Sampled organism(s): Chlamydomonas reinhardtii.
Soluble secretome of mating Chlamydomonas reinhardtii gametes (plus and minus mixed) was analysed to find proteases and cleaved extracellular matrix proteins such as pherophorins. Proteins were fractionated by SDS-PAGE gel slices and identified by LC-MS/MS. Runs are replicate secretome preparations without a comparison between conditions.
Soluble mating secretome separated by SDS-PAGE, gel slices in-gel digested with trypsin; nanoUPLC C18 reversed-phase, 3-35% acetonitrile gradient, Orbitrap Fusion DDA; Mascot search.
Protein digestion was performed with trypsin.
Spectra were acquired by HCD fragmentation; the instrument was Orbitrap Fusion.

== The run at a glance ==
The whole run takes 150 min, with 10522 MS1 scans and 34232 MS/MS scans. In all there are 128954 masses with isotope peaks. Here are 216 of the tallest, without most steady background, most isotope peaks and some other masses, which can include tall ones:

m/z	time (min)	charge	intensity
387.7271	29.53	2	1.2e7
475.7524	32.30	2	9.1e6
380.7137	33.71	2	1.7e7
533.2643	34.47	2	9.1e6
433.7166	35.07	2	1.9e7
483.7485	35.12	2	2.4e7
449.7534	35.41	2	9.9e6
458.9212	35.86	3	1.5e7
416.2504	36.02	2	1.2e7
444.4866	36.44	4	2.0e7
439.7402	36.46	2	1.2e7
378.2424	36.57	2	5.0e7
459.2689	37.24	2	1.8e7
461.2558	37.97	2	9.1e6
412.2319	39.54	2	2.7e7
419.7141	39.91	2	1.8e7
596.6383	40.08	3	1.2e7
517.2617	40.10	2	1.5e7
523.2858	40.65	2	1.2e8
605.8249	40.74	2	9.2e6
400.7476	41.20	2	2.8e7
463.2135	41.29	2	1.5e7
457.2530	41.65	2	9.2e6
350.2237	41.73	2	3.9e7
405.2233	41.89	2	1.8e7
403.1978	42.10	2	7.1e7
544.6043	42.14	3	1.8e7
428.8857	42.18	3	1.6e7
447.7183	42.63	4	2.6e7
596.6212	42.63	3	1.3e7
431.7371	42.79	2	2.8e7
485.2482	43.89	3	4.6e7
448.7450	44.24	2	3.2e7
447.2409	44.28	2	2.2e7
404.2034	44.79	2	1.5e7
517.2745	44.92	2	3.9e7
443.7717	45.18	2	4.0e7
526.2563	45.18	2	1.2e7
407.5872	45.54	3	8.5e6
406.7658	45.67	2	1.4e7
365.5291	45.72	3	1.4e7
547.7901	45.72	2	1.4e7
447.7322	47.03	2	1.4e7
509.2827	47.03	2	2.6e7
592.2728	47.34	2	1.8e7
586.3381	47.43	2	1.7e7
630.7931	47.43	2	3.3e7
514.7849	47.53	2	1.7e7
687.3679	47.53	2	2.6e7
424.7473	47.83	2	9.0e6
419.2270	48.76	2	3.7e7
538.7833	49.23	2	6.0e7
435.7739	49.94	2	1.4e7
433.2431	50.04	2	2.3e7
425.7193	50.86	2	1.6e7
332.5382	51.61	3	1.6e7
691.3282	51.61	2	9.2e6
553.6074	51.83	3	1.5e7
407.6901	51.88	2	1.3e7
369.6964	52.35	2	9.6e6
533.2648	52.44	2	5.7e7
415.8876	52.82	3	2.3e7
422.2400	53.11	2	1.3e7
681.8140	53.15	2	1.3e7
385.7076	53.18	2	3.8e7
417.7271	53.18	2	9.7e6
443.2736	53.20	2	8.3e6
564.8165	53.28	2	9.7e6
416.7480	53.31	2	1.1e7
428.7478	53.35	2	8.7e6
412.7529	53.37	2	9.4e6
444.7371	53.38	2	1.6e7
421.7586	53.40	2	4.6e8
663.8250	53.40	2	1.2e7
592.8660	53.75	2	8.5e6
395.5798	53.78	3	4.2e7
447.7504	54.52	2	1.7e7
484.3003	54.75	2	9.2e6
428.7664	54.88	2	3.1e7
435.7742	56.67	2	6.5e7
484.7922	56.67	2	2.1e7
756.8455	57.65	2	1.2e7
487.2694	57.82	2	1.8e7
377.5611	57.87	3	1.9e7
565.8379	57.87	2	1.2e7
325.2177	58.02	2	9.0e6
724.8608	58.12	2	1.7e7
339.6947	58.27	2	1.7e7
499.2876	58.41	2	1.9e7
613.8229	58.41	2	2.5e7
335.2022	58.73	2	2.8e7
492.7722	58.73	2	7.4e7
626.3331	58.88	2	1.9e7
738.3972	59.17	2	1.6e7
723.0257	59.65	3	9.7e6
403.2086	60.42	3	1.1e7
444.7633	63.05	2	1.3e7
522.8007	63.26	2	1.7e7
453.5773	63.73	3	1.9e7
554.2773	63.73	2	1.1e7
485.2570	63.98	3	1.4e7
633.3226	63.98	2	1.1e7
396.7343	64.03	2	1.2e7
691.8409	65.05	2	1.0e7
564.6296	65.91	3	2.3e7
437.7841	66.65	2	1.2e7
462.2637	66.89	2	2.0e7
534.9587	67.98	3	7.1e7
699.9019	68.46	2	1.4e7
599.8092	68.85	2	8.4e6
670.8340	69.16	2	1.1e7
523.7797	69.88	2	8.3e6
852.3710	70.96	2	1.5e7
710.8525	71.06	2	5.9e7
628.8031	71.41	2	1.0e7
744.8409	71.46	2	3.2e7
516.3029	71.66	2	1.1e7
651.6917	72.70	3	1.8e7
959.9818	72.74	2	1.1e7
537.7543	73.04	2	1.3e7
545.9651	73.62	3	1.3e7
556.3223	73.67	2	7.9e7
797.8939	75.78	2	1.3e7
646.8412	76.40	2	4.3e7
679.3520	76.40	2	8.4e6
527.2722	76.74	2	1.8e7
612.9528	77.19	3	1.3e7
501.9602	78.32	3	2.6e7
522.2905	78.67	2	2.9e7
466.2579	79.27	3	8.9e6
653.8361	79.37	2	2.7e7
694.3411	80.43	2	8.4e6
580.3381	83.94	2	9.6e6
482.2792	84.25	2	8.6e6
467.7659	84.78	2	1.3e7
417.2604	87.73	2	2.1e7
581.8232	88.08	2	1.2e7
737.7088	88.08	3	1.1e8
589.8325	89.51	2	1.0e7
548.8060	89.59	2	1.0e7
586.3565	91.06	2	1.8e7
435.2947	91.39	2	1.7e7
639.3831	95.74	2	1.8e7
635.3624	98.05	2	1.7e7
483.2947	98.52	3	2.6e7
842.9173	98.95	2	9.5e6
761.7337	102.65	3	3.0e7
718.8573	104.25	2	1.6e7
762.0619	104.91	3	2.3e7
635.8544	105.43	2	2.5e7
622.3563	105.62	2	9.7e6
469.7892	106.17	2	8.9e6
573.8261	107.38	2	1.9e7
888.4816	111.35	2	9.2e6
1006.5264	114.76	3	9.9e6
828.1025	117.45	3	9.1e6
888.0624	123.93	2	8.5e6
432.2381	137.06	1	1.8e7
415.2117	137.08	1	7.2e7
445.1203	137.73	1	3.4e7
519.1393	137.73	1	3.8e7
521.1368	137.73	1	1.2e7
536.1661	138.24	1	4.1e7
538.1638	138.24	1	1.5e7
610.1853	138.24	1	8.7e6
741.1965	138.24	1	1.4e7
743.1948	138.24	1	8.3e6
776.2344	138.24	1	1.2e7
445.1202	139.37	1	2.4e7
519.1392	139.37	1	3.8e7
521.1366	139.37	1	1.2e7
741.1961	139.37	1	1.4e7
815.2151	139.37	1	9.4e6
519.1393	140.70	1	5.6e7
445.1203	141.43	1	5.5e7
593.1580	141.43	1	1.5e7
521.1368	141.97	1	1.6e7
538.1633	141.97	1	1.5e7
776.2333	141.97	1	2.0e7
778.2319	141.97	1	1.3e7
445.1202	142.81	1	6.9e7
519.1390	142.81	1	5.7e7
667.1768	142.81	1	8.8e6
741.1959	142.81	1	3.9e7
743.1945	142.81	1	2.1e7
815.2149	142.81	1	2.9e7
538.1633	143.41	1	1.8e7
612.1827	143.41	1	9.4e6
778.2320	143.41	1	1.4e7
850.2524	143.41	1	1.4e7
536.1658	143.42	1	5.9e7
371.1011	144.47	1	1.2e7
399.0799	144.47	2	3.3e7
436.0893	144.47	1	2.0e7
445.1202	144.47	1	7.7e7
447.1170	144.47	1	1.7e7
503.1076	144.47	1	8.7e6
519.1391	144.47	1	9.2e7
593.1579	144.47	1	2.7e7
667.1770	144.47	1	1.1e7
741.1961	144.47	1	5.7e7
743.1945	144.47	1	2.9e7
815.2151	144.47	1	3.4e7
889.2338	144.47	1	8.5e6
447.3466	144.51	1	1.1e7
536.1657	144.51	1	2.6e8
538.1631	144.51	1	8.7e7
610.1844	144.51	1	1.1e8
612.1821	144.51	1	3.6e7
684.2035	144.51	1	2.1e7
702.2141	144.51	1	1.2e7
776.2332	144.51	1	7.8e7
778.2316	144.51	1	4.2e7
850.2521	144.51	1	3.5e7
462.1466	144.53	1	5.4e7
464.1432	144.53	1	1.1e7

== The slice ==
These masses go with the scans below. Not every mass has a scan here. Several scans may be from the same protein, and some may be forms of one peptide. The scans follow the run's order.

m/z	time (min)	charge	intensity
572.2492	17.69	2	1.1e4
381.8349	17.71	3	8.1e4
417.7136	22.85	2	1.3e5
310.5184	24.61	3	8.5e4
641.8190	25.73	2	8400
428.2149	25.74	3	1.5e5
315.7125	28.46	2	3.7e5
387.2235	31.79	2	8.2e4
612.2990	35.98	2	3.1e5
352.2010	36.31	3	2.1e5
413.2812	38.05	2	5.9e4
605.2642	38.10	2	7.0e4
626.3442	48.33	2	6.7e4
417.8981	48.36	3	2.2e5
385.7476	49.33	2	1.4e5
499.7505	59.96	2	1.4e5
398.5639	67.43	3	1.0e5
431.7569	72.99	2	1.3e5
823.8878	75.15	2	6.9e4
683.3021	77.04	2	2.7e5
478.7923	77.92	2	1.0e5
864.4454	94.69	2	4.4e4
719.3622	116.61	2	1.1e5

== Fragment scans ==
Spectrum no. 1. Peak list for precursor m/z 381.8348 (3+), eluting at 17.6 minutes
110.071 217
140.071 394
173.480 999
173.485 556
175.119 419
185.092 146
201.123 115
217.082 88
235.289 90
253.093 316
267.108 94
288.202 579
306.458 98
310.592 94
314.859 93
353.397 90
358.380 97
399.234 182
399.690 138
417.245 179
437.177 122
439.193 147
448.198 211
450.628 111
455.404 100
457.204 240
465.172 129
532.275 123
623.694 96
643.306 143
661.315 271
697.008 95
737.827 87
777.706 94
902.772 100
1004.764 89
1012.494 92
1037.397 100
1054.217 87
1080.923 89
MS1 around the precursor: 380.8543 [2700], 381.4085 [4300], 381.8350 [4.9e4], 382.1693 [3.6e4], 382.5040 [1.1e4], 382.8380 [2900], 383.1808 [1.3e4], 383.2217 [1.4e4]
Candidate: ETDHEDELR [99%]
Source protein: Calmodulin (P04352)
Peak assignments:
- 110.071: imm. H
- 175.119: y1
- 288.202: y2
- 399.234: y3-H2O
- 399.690: y6²⁺
- 417.245: y3
- 448.198: y7-H2O²⁺
- 457.204: y7²⁺
- 465.172: b4-H2O
- 532.275: y4
- 643.306: y5-H2O
- 661.315: y5

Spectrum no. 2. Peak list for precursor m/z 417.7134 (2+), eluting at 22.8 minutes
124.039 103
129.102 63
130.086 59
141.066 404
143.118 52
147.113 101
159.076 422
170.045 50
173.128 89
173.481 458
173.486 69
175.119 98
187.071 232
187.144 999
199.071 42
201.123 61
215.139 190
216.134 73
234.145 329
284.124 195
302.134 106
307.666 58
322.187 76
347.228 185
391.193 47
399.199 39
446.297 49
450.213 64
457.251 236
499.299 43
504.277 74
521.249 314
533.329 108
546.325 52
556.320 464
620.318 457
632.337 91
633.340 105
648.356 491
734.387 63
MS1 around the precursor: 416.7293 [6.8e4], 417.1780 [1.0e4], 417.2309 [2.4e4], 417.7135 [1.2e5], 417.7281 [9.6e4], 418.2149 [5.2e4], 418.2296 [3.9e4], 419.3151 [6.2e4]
Candidate: GEDSVISK [99%]
Source protein: procollagen-proline 4-dioxygenase (CHLRE_03g160200v5, A8J7D3)
Peak assignments:
- 129.102: y1-H2O
- 130.086: y1-NH3
- 147.113: y1
- 159.076: a2
- 187.071: b2
- 215.139: y4-NH3²⁺
- 216.134: y2-H2O
- 234.145: y2
- 284.124: internal DSV-H2O
- 302.134: internal DSV
- 347.228: y3
- 446.297: y4
- 533.329: y5
- 648.356: y6

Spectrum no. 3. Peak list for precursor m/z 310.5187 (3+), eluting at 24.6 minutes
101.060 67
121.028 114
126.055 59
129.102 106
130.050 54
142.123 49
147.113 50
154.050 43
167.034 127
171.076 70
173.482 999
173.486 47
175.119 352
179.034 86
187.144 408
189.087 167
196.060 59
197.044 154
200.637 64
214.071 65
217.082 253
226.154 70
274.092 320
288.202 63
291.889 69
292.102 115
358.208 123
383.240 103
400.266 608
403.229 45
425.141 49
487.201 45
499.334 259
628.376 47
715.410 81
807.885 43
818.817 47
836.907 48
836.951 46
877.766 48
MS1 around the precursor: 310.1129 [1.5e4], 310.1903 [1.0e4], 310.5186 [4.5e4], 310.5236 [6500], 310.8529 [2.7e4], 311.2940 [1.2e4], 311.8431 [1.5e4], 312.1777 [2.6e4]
Candidate: TLSEVPKR [99%]
Source protein: Pre-mRNA-processing factor 19 (CHLRE_02g073650v5, A8I9S6)
Peak assignments:
- 175.119: y1
- 187.144: a2
- 200.637: y3²⁺
- 358.208: y6²⁺
- 383.240: y3-NH3
- 400.266: y3
- 499.334: y4
- 628.376: y5
- 715.410: y6

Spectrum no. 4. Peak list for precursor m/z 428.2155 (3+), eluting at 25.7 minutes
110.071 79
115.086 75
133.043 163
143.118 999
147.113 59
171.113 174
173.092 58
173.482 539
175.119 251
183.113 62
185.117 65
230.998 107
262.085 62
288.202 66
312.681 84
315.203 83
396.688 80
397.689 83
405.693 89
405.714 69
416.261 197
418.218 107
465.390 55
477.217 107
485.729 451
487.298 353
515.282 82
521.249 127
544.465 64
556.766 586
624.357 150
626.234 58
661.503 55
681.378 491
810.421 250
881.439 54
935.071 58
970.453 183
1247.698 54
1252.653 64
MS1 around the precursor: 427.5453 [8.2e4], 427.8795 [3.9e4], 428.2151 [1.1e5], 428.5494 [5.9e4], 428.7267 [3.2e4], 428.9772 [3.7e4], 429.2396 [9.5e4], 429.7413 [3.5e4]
Candidate: AVAAC[Carbamidomethyl]EGHAGAIR [99%]
Source protein: Pre-mRNA-processing factor 19 (CHLRE_02g073650v5, A8I9S6)
Peak assignments:
- 110.071: imm. H
- 133.043: imm. C(cam)
- 143.118: a2
- 171.113: b2
- 175.119: y1
- 288.202: y2
- 312.681: y6²⁺
- 405.714: y8²⁺
- 416.261: y4
- 477.217: y9-NH3²⁺
- 485.729: y9²⁺
- 487.298: y5
- 521.249: y10²⁺
- 556.766: y11²⁺
- 624.357: y6
- 681.378: y7
- 810.421: y8
- 970.453: y9

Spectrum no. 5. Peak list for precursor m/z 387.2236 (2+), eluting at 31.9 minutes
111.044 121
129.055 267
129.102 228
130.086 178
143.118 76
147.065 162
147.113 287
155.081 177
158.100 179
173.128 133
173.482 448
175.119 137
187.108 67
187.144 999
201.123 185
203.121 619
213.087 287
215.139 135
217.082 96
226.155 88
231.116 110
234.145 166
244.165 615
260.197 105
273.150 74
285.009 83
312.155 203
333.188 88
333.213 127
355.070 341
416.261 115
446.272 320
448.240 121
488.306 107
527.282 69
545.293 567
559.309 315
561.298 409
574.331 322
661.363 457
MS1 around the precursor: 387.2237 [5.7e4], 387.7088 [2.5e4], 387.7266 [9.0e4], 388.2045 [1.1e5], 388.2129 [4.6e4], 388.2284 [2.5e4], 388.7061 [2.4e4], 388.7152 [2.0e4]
Candidate: TLSEVPK [85%]
Source protein: Pre-mRNA-processing factor 19 (CHLRE_02g073650v5, A8I9S6)
Peak assignments:
- 129.102: y1-H2O
- 130.086: y1-NH3
- 147.113: y1
- 187.144: a2
- 215.139: b2
- 226.155: y2-H2O
- 244.165: y2
- 559.309: y5

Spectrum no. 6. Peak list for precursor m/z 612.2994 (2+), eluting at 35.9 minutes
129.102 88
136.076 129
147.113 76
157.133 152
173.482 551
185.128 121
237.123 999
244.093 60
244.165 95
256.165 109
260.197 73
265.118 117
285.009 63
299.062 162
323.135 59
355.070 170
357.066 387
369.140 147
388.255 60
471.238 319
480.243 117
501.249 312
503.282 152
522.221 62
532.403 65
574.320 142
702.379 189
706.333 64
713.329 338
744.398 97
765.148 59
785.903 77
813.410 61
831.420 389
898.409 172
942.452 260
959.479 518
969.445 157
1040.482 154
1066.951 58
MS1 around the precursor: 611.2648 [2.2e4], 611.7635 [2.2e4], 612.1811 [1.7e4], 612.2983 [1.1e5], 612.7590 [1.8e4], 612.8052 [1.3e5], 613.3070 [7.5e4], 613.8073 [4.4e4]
Candidate: TYQEQADQLK [99%]
Source protein: Chloroplast vesicle-inducing protein in plastids 1 (CHLRE_13g583550v5, Q66YD0)
Peak assignments:
- 129.102: y1-H2O
- 136.076: imm. Y
- 147.113: y1
- 237.123: a2
- 244.093: internal DQ
- 260.197: y2
- 265.118: b2
- 388.255: y3
- 471.238: y8-H2O²⁺
- 480.243: y8²⁺
- 503.282: y4
- 522.221: b4
- 574.320: y5
- 702.379: y6
- 813.410: y7-H2O
- 831.420: y7
- 942.452: y8-NH3
- 959.479: y8
Probably co-isolated: ALAAGQPDPC[Carbamidomethyl]PK, charge 2, m/z 612.81; its peaks: b2 185.128, y2 244.165, b3 256.165, y4 501.249, y6 713.329, y8 898.409, y9 969.445, y10 1040.482

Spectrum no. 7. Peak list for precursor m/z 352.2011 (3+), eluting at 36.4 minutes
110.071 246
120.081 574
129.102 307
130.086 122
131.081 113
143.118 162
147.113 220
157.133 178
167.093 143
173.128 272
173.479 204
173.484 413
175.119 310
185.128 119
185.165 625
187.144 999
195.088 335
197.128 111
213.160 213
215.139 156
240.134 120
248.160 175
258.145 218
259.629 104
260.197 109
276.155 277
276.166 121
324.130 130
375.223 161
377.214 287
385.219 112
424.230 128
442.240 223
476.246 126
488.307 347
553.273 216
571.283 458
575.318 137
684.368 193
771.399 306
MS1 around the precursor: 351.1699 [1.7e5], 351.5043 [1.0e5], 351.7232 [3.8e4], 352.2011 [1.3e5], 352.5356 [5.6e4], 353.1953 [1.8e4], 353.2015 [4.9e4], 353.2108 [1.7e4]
Candidate: VLASLEGHTK [99%]
Source protein: Pre-mRNA-processing factor 19 (CHLRE_02g073650v5, A8I9S6)
Peak assignments:
- 110.071: imm. H
- 129.102: y1-H2O
- 130.086: y1-NH3
- 147.113: y1
- 185.165: a2
- 213.160: b2
- 248.160: y2
- 324.130: internal EGH
- 385.219: y3
- 424.230: y4-H2O
- 442.240: y4
- 553.273: y5-H2O
- 571.283: y5
- 684.368: y6
- 771.399: y7

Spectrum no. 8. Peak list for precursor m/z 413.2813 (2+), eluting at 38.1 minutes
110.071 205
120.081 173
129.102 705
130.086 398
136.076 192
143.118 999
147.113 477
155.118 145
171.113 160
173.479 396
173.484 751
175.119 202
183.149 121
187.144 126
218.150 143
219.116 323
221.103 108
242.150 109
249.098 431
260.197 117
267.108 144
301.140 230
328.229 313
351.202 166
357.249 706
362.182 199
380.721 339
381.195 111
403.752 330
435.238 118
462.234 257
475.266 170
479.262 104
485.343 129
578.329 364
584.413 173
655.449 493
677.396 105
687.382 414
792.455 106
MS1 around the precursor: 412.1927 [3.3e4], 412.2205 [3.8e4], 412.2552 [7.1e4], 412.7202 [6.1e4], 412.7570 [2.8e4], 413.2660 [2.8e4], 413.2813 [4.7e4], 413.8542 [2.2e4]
Candidate: GLAVKPIK [99%]
Source protein: procollagen-proline 4-dioxygenase (CHLRE_03g160200v5, A8J7D3)
Peak assignments:
- 129.102: y1-H2O
- 130.086: y1-NH3
- 143.118: a2
- 147.113: y1
- 171.113: b2
- 242.150: b3
- 260.197: y2
- 328.229: y6²⁺
- 357.249: y3
- 485.343: y4
- 584.413: y5
- 655.449: y6

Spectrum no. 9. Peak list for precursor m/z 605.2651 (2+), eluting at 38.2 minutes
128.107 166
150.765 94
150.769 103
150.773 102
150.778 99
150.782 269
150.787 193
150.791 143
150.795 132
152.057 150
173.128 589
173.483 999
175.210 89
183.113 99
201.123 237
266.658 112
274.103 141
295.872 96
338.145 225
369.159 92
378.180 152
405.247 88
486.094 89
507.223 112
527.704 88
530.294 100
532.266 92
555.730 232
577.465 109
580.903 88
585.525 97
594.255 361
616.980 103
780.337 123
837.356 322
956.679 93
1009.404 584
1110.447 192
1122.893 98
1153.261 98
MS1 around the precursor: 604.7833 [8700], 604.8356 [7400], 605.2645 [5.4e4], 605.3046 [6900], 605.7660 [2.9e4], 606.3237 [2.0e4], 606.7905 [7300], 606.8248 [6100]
Candidate: VTGDGWSEC[Carbamidomethyl]AK [99%]
Source protein: procollagen-proline 4-dioxygenase (CHLRE_03g160200v5, A8J7D3)
Peak assignments:
- 173.128: a2
- 183.113: b2-H2O
- 201.123: b2
- 274.103: internal TGD
- 378.180: y3
- 507.223: y4
- 555.730: y10²⁺
- 594.255: y5
- 780.337: y6
- 837.356: y7
- 1009.404: y9
- 1110.447: y10

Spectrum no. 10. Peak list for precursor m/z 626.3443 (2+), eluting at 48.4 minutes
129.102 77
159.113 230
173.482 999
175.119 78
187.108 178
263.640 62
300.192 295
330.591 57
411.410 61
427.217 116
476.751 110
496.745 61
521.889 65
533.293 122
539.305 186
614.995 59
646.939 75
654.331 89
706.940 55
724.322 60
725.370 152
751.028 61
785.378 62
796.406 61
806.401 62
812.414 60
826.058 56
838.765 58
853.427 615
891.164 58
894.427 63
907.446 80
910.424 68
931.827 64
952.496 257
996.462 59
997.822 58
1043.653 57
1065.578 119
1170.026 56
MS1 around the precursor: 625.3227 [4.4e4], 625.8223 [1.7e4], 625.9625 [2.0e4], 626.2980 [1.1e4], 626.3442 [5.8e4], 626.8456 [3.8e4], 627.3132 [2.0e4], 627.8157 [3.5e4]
Candidate: SVLVGAADHNLR [99%]
Source protein: Pre-mRNA-processing factor 19 (CHLRE_02g073650v5, A8I9S6)
Peak assignments:
- 159.113: a2
- 175.119: y1
- 187.108: b2
- 300.192: b3
- 427.217: y8²⁺
- 476.751: y9²⁺
- 533.293: y10²⁺
- 539.305: y4
- 654.331: y5
- 725.370: y6
- 796.406: y7
- 853.427: y8
- 952.496: y9
- 1065.578: y10

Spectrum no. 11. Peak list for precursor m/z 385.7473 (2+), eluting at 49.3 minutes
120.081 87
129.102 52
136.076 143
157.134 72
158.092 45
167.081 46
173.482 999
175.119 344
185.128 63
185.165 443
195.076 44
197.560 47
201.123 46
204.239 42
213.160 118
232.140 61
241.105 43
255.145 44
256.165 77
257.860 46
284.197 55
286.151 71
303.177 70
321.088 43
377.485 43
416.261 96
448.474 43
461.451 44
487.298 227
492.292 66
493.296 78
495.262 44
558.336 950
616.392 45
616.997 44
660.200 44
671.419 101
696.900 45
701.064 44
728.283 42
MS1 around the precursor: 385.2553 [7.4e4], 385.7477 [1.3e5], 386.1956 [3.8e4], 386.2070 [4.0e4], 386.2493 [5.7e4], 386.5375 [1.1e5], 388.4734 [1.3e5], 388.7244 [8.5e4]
Candidate: VLAALAGR [99%]
Source protein: Electron transfer flavoprotein subunit beta (CHLRE_12g554953v5, A0A2K3D741)
Peak assignments:
- 157.134: internal LA-CO
- 158.092: y1-NH3
- 175.119: y1
- 185.128: internal LA
- 185.165: a2
- 213.160: b2
- 232.140: y2
- 256.165: internal LAA
- 284.197: b3
- 286.151: y3-NH3
- 303.177: y3
- 416.261: y4
- 487.298: y5
- 558.336: y6
- 671.419: y7

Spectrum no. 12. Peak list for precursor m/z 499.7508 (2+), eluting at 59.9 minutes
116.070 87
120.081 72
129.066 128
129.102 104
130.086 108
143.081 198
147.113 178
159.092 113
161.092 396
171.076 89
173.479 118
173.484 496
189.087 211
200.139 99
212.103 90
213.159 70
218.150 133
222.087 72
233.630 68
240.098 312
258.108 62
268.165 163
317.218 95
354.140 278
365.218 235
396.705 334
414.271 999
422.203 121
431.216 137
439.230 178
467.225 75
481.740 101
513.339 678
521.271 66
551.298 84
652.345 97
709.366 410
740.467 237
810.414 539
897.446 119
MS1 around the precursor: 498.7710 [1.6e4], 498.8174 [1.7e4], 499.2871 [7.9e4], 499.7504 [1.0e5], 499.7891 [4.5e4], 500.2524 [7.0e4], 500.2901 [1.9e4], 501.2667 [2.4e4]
Candidate: TSTGTWFAK [99%]
Source protein: procollagen-proline 4-dioxygenase (CHLRE_03g160200v5, A8J7D3)
Peak assignments:
- 120.081: imm. F
- 129.102: y1-H2O
- 130.086: y1-NH3
- 147.113: y1
- 159.092: imm. W
- 161.092: a2
- 171.076: b2-H2O
- 189.087: b2
- 200.139: y2-H2O
- 218.150: y2
- 365.218: y3
- 396.705: y7-H2O²⁺
- 551.298: y4
- 652.345: y5
- 709.366: y6
- 810.414: y7
- 897.446: y8
Probably co-isolated: EQNIVPGIK, charge 2, m/z 499.29; its peaks: b2 258.108, y3 317.218, y4 414.271, y5 513.339, y7 740.467

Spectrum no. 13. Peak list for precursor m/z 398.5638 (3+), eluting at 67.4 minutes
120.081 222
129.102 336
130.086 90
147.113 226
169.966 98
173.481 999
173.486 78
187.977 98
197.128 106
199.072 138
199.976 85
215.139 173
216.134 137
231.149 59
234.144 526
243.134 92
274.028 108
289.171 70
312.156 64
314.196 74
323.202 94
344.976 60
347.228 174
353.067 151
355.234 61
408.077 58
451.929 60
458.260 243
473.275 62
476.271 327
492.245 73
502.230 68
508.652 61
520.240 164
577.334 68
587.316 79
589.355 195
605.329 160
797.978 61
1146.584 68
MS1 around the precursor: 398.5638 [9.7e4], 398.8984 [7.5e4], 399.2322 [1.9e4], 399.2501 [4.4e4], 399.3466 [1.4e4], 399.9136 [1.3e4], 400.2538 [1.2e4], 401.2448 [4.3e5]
Candidate: LKESFIELSK [99%]
Source protein: Eukaryotic translation initiation factor 3 subunit H (CHLRE_16g676314v5, A8JBC8)
Peak assignments:
- 120.081: imm. F
- 129.102: y1-H2O
- 130.086: y1-NH3
- 147.113: y1
- 216.134: y2-H2O
- 234.144: y2
- 347.228: y3
- 458.260: b4
- 476.271: y4
- 492.245: internal KESF
- 577.334: a5
- 587.316: b5-H2O
- 589.355: y5
- 605.329: b5

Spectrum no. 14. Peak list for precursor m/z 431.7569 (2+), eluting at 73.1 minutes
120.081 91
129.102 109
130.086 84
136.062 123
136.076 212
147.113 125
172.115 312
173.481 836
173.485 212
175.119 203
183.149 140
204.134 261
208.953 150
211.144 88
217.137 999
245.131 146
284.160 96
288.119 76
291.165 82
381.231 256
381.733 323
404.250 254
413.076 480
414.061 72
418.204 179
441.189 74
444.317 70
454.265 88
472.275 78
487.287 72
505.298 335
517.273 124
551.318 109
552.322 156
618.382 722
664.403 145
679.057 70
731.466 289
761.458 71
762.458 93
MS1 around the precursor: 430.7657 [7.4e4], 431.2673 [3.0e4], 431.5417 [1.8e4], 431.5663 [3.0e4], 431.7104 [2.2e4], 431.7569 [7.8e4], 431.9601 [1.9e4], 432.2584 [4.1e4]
Candidate: MLLTSLGK [99%]
Source protein: Pherophorin domain-containing protein (CHLRE_09g409901v5, A0A2K3DFJ2)
Peak assignments:
- 129.102: y1-H2O
- 130.086: y1-NH3
- 147.113: y1
- 204.134: y2
- 217.137: a2
- 245.131: b2
- 404.250: y4
- 487.287: y5-H2O
- 505.298: y5
- 618.382: y6
- 731.466: y7

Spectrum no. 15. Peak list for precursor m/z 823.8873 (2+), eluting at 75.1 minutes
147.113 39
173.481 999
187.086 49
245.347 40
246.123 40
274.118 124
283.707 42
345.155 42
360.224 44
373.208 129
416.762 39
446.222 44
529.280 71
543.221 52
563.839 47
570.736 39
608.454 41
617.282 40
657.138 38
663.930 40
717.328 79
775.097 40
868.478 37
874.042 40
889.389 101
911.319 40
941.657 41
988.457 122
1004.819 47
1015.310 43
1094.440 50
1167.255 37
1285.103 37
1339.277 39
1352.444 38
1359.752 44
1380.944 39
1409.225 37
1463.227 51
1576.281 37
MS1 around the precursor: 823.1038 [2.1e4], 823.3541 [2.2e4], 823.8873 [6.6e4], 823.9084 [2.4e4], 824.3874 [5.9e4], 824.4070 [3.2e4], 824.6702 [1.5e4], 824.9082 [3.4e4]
Candidate: SWATNVVSNAEDPEK [99%]
Source protein: Chloroplast vesicle-inducing protein in plastids 1 (CHLRE_13g583550v5, Q66YD0)
Peak assignments:
- 147.113: y1
- 246.123: a2
- 274.118: b2
- 345.155: b3
- 373.208: y3
- 543.221: b5-NH3
- 617.282: y5
- 889.389: y8
- 988.457: y9

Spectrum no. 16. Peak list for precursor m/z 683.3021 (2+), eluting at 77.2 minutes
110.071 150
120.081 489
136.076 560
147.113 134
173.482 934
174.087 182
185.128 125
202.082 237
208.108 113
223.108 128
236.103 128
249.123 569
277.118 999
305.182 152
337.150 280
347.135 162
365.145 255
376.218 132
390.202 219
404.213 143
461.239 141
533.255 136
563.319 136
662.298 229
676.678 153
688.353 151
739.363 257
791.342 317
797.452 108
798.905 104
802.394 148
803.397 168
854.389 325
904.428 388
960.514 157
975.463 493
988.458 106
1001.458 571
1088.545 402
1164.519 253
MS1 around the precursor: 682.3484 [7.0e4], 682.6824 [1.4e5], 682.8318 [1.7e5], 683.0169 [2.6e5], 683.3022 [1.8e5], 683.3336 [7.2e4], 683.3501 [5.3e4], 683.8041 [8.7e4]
Candidate: NSYFDTDFATGK [99%]
Source protein: Pherophorin domain-containing protein (CHLRE_09g409901v5, A0A2K3DFJ2)
Peak assignments:
- 120.081: imm. F
- 136.076: imm. Y
- 147.113: y1
- 174.087: a2
- 202.082: b2
- 305.182: y3
- 337.150: a3
- 347.135: b3-H2O
- 365.145: b3
- 376.218: y4
- 739.363: y7
- 854.389: y8
- 1001.458: y9
- 1164.519: y10
Probably co-isolated: KLAANADLYVNDAFGTAHR, charge 3, m/z 683.02; its peaks: y6 688.353, b8 797.452, b9 960.514, y9 988.458

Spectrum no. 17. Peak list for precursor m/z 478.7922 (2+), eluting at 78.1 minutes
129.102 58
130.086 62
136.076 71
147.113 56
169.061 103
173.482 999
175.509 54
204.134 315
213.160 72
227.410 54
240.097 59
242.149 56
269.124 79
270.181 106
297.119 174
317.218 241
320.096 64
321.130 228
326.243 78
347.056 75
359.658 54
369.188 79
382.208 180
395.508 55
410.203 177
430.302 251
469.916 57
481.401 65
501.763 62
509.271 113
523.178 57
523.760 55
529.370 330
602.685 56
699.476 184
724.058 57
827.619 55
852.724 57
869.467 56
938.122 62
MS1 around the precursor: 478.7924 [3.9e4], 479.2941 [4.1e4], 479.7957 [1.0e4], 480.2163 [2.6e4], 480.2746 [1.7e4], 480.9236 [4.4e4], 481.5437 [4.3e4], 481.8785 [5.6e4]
Candidate: EGAGLVLLGK [99%]
Source protein: Electron transfer flavoprotein subunit beta (CHLRE_12g554953v5, A0A2K3D741)
Peak assignments:
- 129.102: y1-H2O
- 130.086: y1-NH3
- 147.113: y1
- 169.061: b2-H2O
- 204.134: y2
- 213.160: internal LV
- 240.097: b3-H2O
- 242.149: internal AGL
- 270.181: internal GLV
- 297.119: b4-H2O
- 317.218: y3
- 326.243: internal LVL
- 410.203: b5-H2O
- 430.302: y4
- 509.271: b6-H2O
- 529.370: y5
- 699.476: y7

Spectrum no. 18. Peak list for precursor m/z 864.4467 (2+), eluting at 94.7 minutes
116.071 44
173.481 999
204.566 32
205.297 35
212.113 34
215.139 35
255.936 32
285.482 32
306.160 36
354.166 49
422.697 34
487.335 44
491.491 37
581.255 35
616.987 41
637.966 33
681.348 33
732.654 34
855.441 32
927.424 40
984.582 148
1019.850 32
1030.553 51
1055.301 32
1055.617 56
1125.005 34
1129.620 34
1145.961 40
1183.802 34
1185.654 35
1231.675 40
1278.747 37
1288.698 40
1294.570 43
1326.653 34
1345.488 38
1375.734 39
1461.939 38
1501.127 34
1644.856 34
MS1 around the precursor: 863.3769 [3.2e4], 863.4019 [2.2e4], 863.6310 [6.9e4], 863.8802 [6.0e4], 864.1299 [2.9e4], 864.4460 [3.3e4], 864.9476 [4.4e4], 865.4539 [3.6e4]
Candidate: [Gln->pyro-Glu]-QLESGTVDDELAALKR [90%]
Source protein: Chloroplast vesicle-inducing protein in plastids 1 (CHLRE_13g583550v5, Q66YD0)
Peak assignments:
- 354.166: b3
- 487.335: y4
- 581.255: b6-H2O
- 855.441: precursor-H2O²⁺
- 1030.553: y9
- 1129.620: y10
- 1294.570: b13-H2O

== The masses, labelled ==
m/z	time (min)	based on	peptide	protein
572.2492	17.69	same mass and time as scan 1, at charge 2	ETDHEDELR	Calmodulin (P04352)
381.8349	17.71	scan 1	ETDHEDELR	Calmodulin (P04352)
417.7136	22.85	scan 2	GEDSVISK	procollagen-proline 4-dioxygenase (A8J7D3)
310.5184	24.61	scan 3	TLSEVPKR	Pre-mRNA-processing factor 19 (A8I9S6)
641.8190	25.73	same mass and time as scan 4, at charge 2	AVAAC[Carbamidomethyl]EGHAGAIR	Pre-mRNA-processing factor 19 (A8I9S6)
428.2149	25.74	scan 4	AVAAC[Carbamidomethyl]EGHAGAIR	Pre-mRNA-processing factor 19 (A8I9S6)
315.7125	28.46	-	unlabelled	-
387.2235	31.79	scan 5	TLSEVPK	Pre-mRNA-processing factor 19 (A8I9S6)
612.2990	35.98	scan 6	TYQEQADQLK	Chloroplast vesicle-inducing protein in plastids 1 (Q66YD0)
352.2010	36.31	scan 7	VLASLEGHTK	Pre-mRNA-processing factor 19 (A8I9S6)
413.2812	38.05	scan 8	GLAVKPIK	procollagen-proline 4-dioxygenase (A8J7D3)
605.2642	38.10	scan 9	VTGDGWSEC[Carbamidomethyl]AK	procollagen-proline 4-dioxygenase (A8J7D3)
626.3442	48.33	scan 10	SVLVGAADHNLR	Pre-mRNA-processing factor 19 (A8I9S6)
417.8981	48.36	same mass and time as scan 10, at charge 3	SVLVGAADHNLR	Pre-mRNA-processing factor 19 (A8I9S6)
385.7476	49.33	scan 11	VLAALAGR	Electron transfer flavoprotein subunit beta (A0A2K3D741)
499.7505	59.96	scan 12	TSTGTWFAK	procollagen-proline 4-dioxygenase (A8J7D3)
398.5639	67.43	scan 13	LKESFIELSK	Eukaryotic translation initiation factor 3 subunit H (A8JBC8)
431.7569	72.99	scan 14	MLLTSLGK	Pherophorin domain-containing protein (A0A2K3DFJ2)
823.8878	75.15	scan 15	SWATNVVSNAEDPEK	Chloroplast vesicle-inducing protein in plastids 1 (Q66YD0)
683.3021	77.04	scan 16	NSYFDTDFATGK	Pherophorin domain-containing protein (A0A2K3DFJ2)
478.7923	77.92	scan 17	EGAGLVLLGK	Electron transfer flavoprotein subunit beta (A0A2K3D741)
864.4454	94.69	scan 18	[Gln->pyro-Glu]-QLESGTVDDELAALKR	Chloroplast vesicle-inducing protein in plastids 1 (Q66YD0)
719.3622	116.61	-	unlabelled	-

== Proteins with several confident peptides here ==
- Scans 2, 8, 9 and 12: 4 peptides of procollagen-proline 4-dioxygenase (CHLRE_03g160200v5, A8J7D3). These scans cover residues 94-110, 187-197 and 199-206 of its 297 residues.
- Scans 3, 4, 5, 7 and 10: 5 peptides of Pre-mRNA-processing factor 19 (CHLRE_02g073650v5, A8I9S6). These scans cover residues 247-256, 380-392, 466-473 and 485-496 of its 503 residues.
- Scans 6, 15 and 18: 3 peptides of Chloroplast vesicle-inducing protein in plastids 1 (CHLRE_13g583550v5, Q66YD0). These scans cover residues 50-64, 133-142 and 237-252 of its 288 residues.
- Scans 11 and 17: 2 peptides of Electron transfer flavoprotein subunit beta (CHLRE_12g554953v5, A0A2K3D741). These scans cover residues 123-140 of its 277 residues.
- Scans 14 and 16: 2 peptides of Pherophorin domain-containing protein (CHLRE_09g409901v5, A0A2K3DFJ2). These scans cover residues 112-119 and 143-154 of its 313 residues.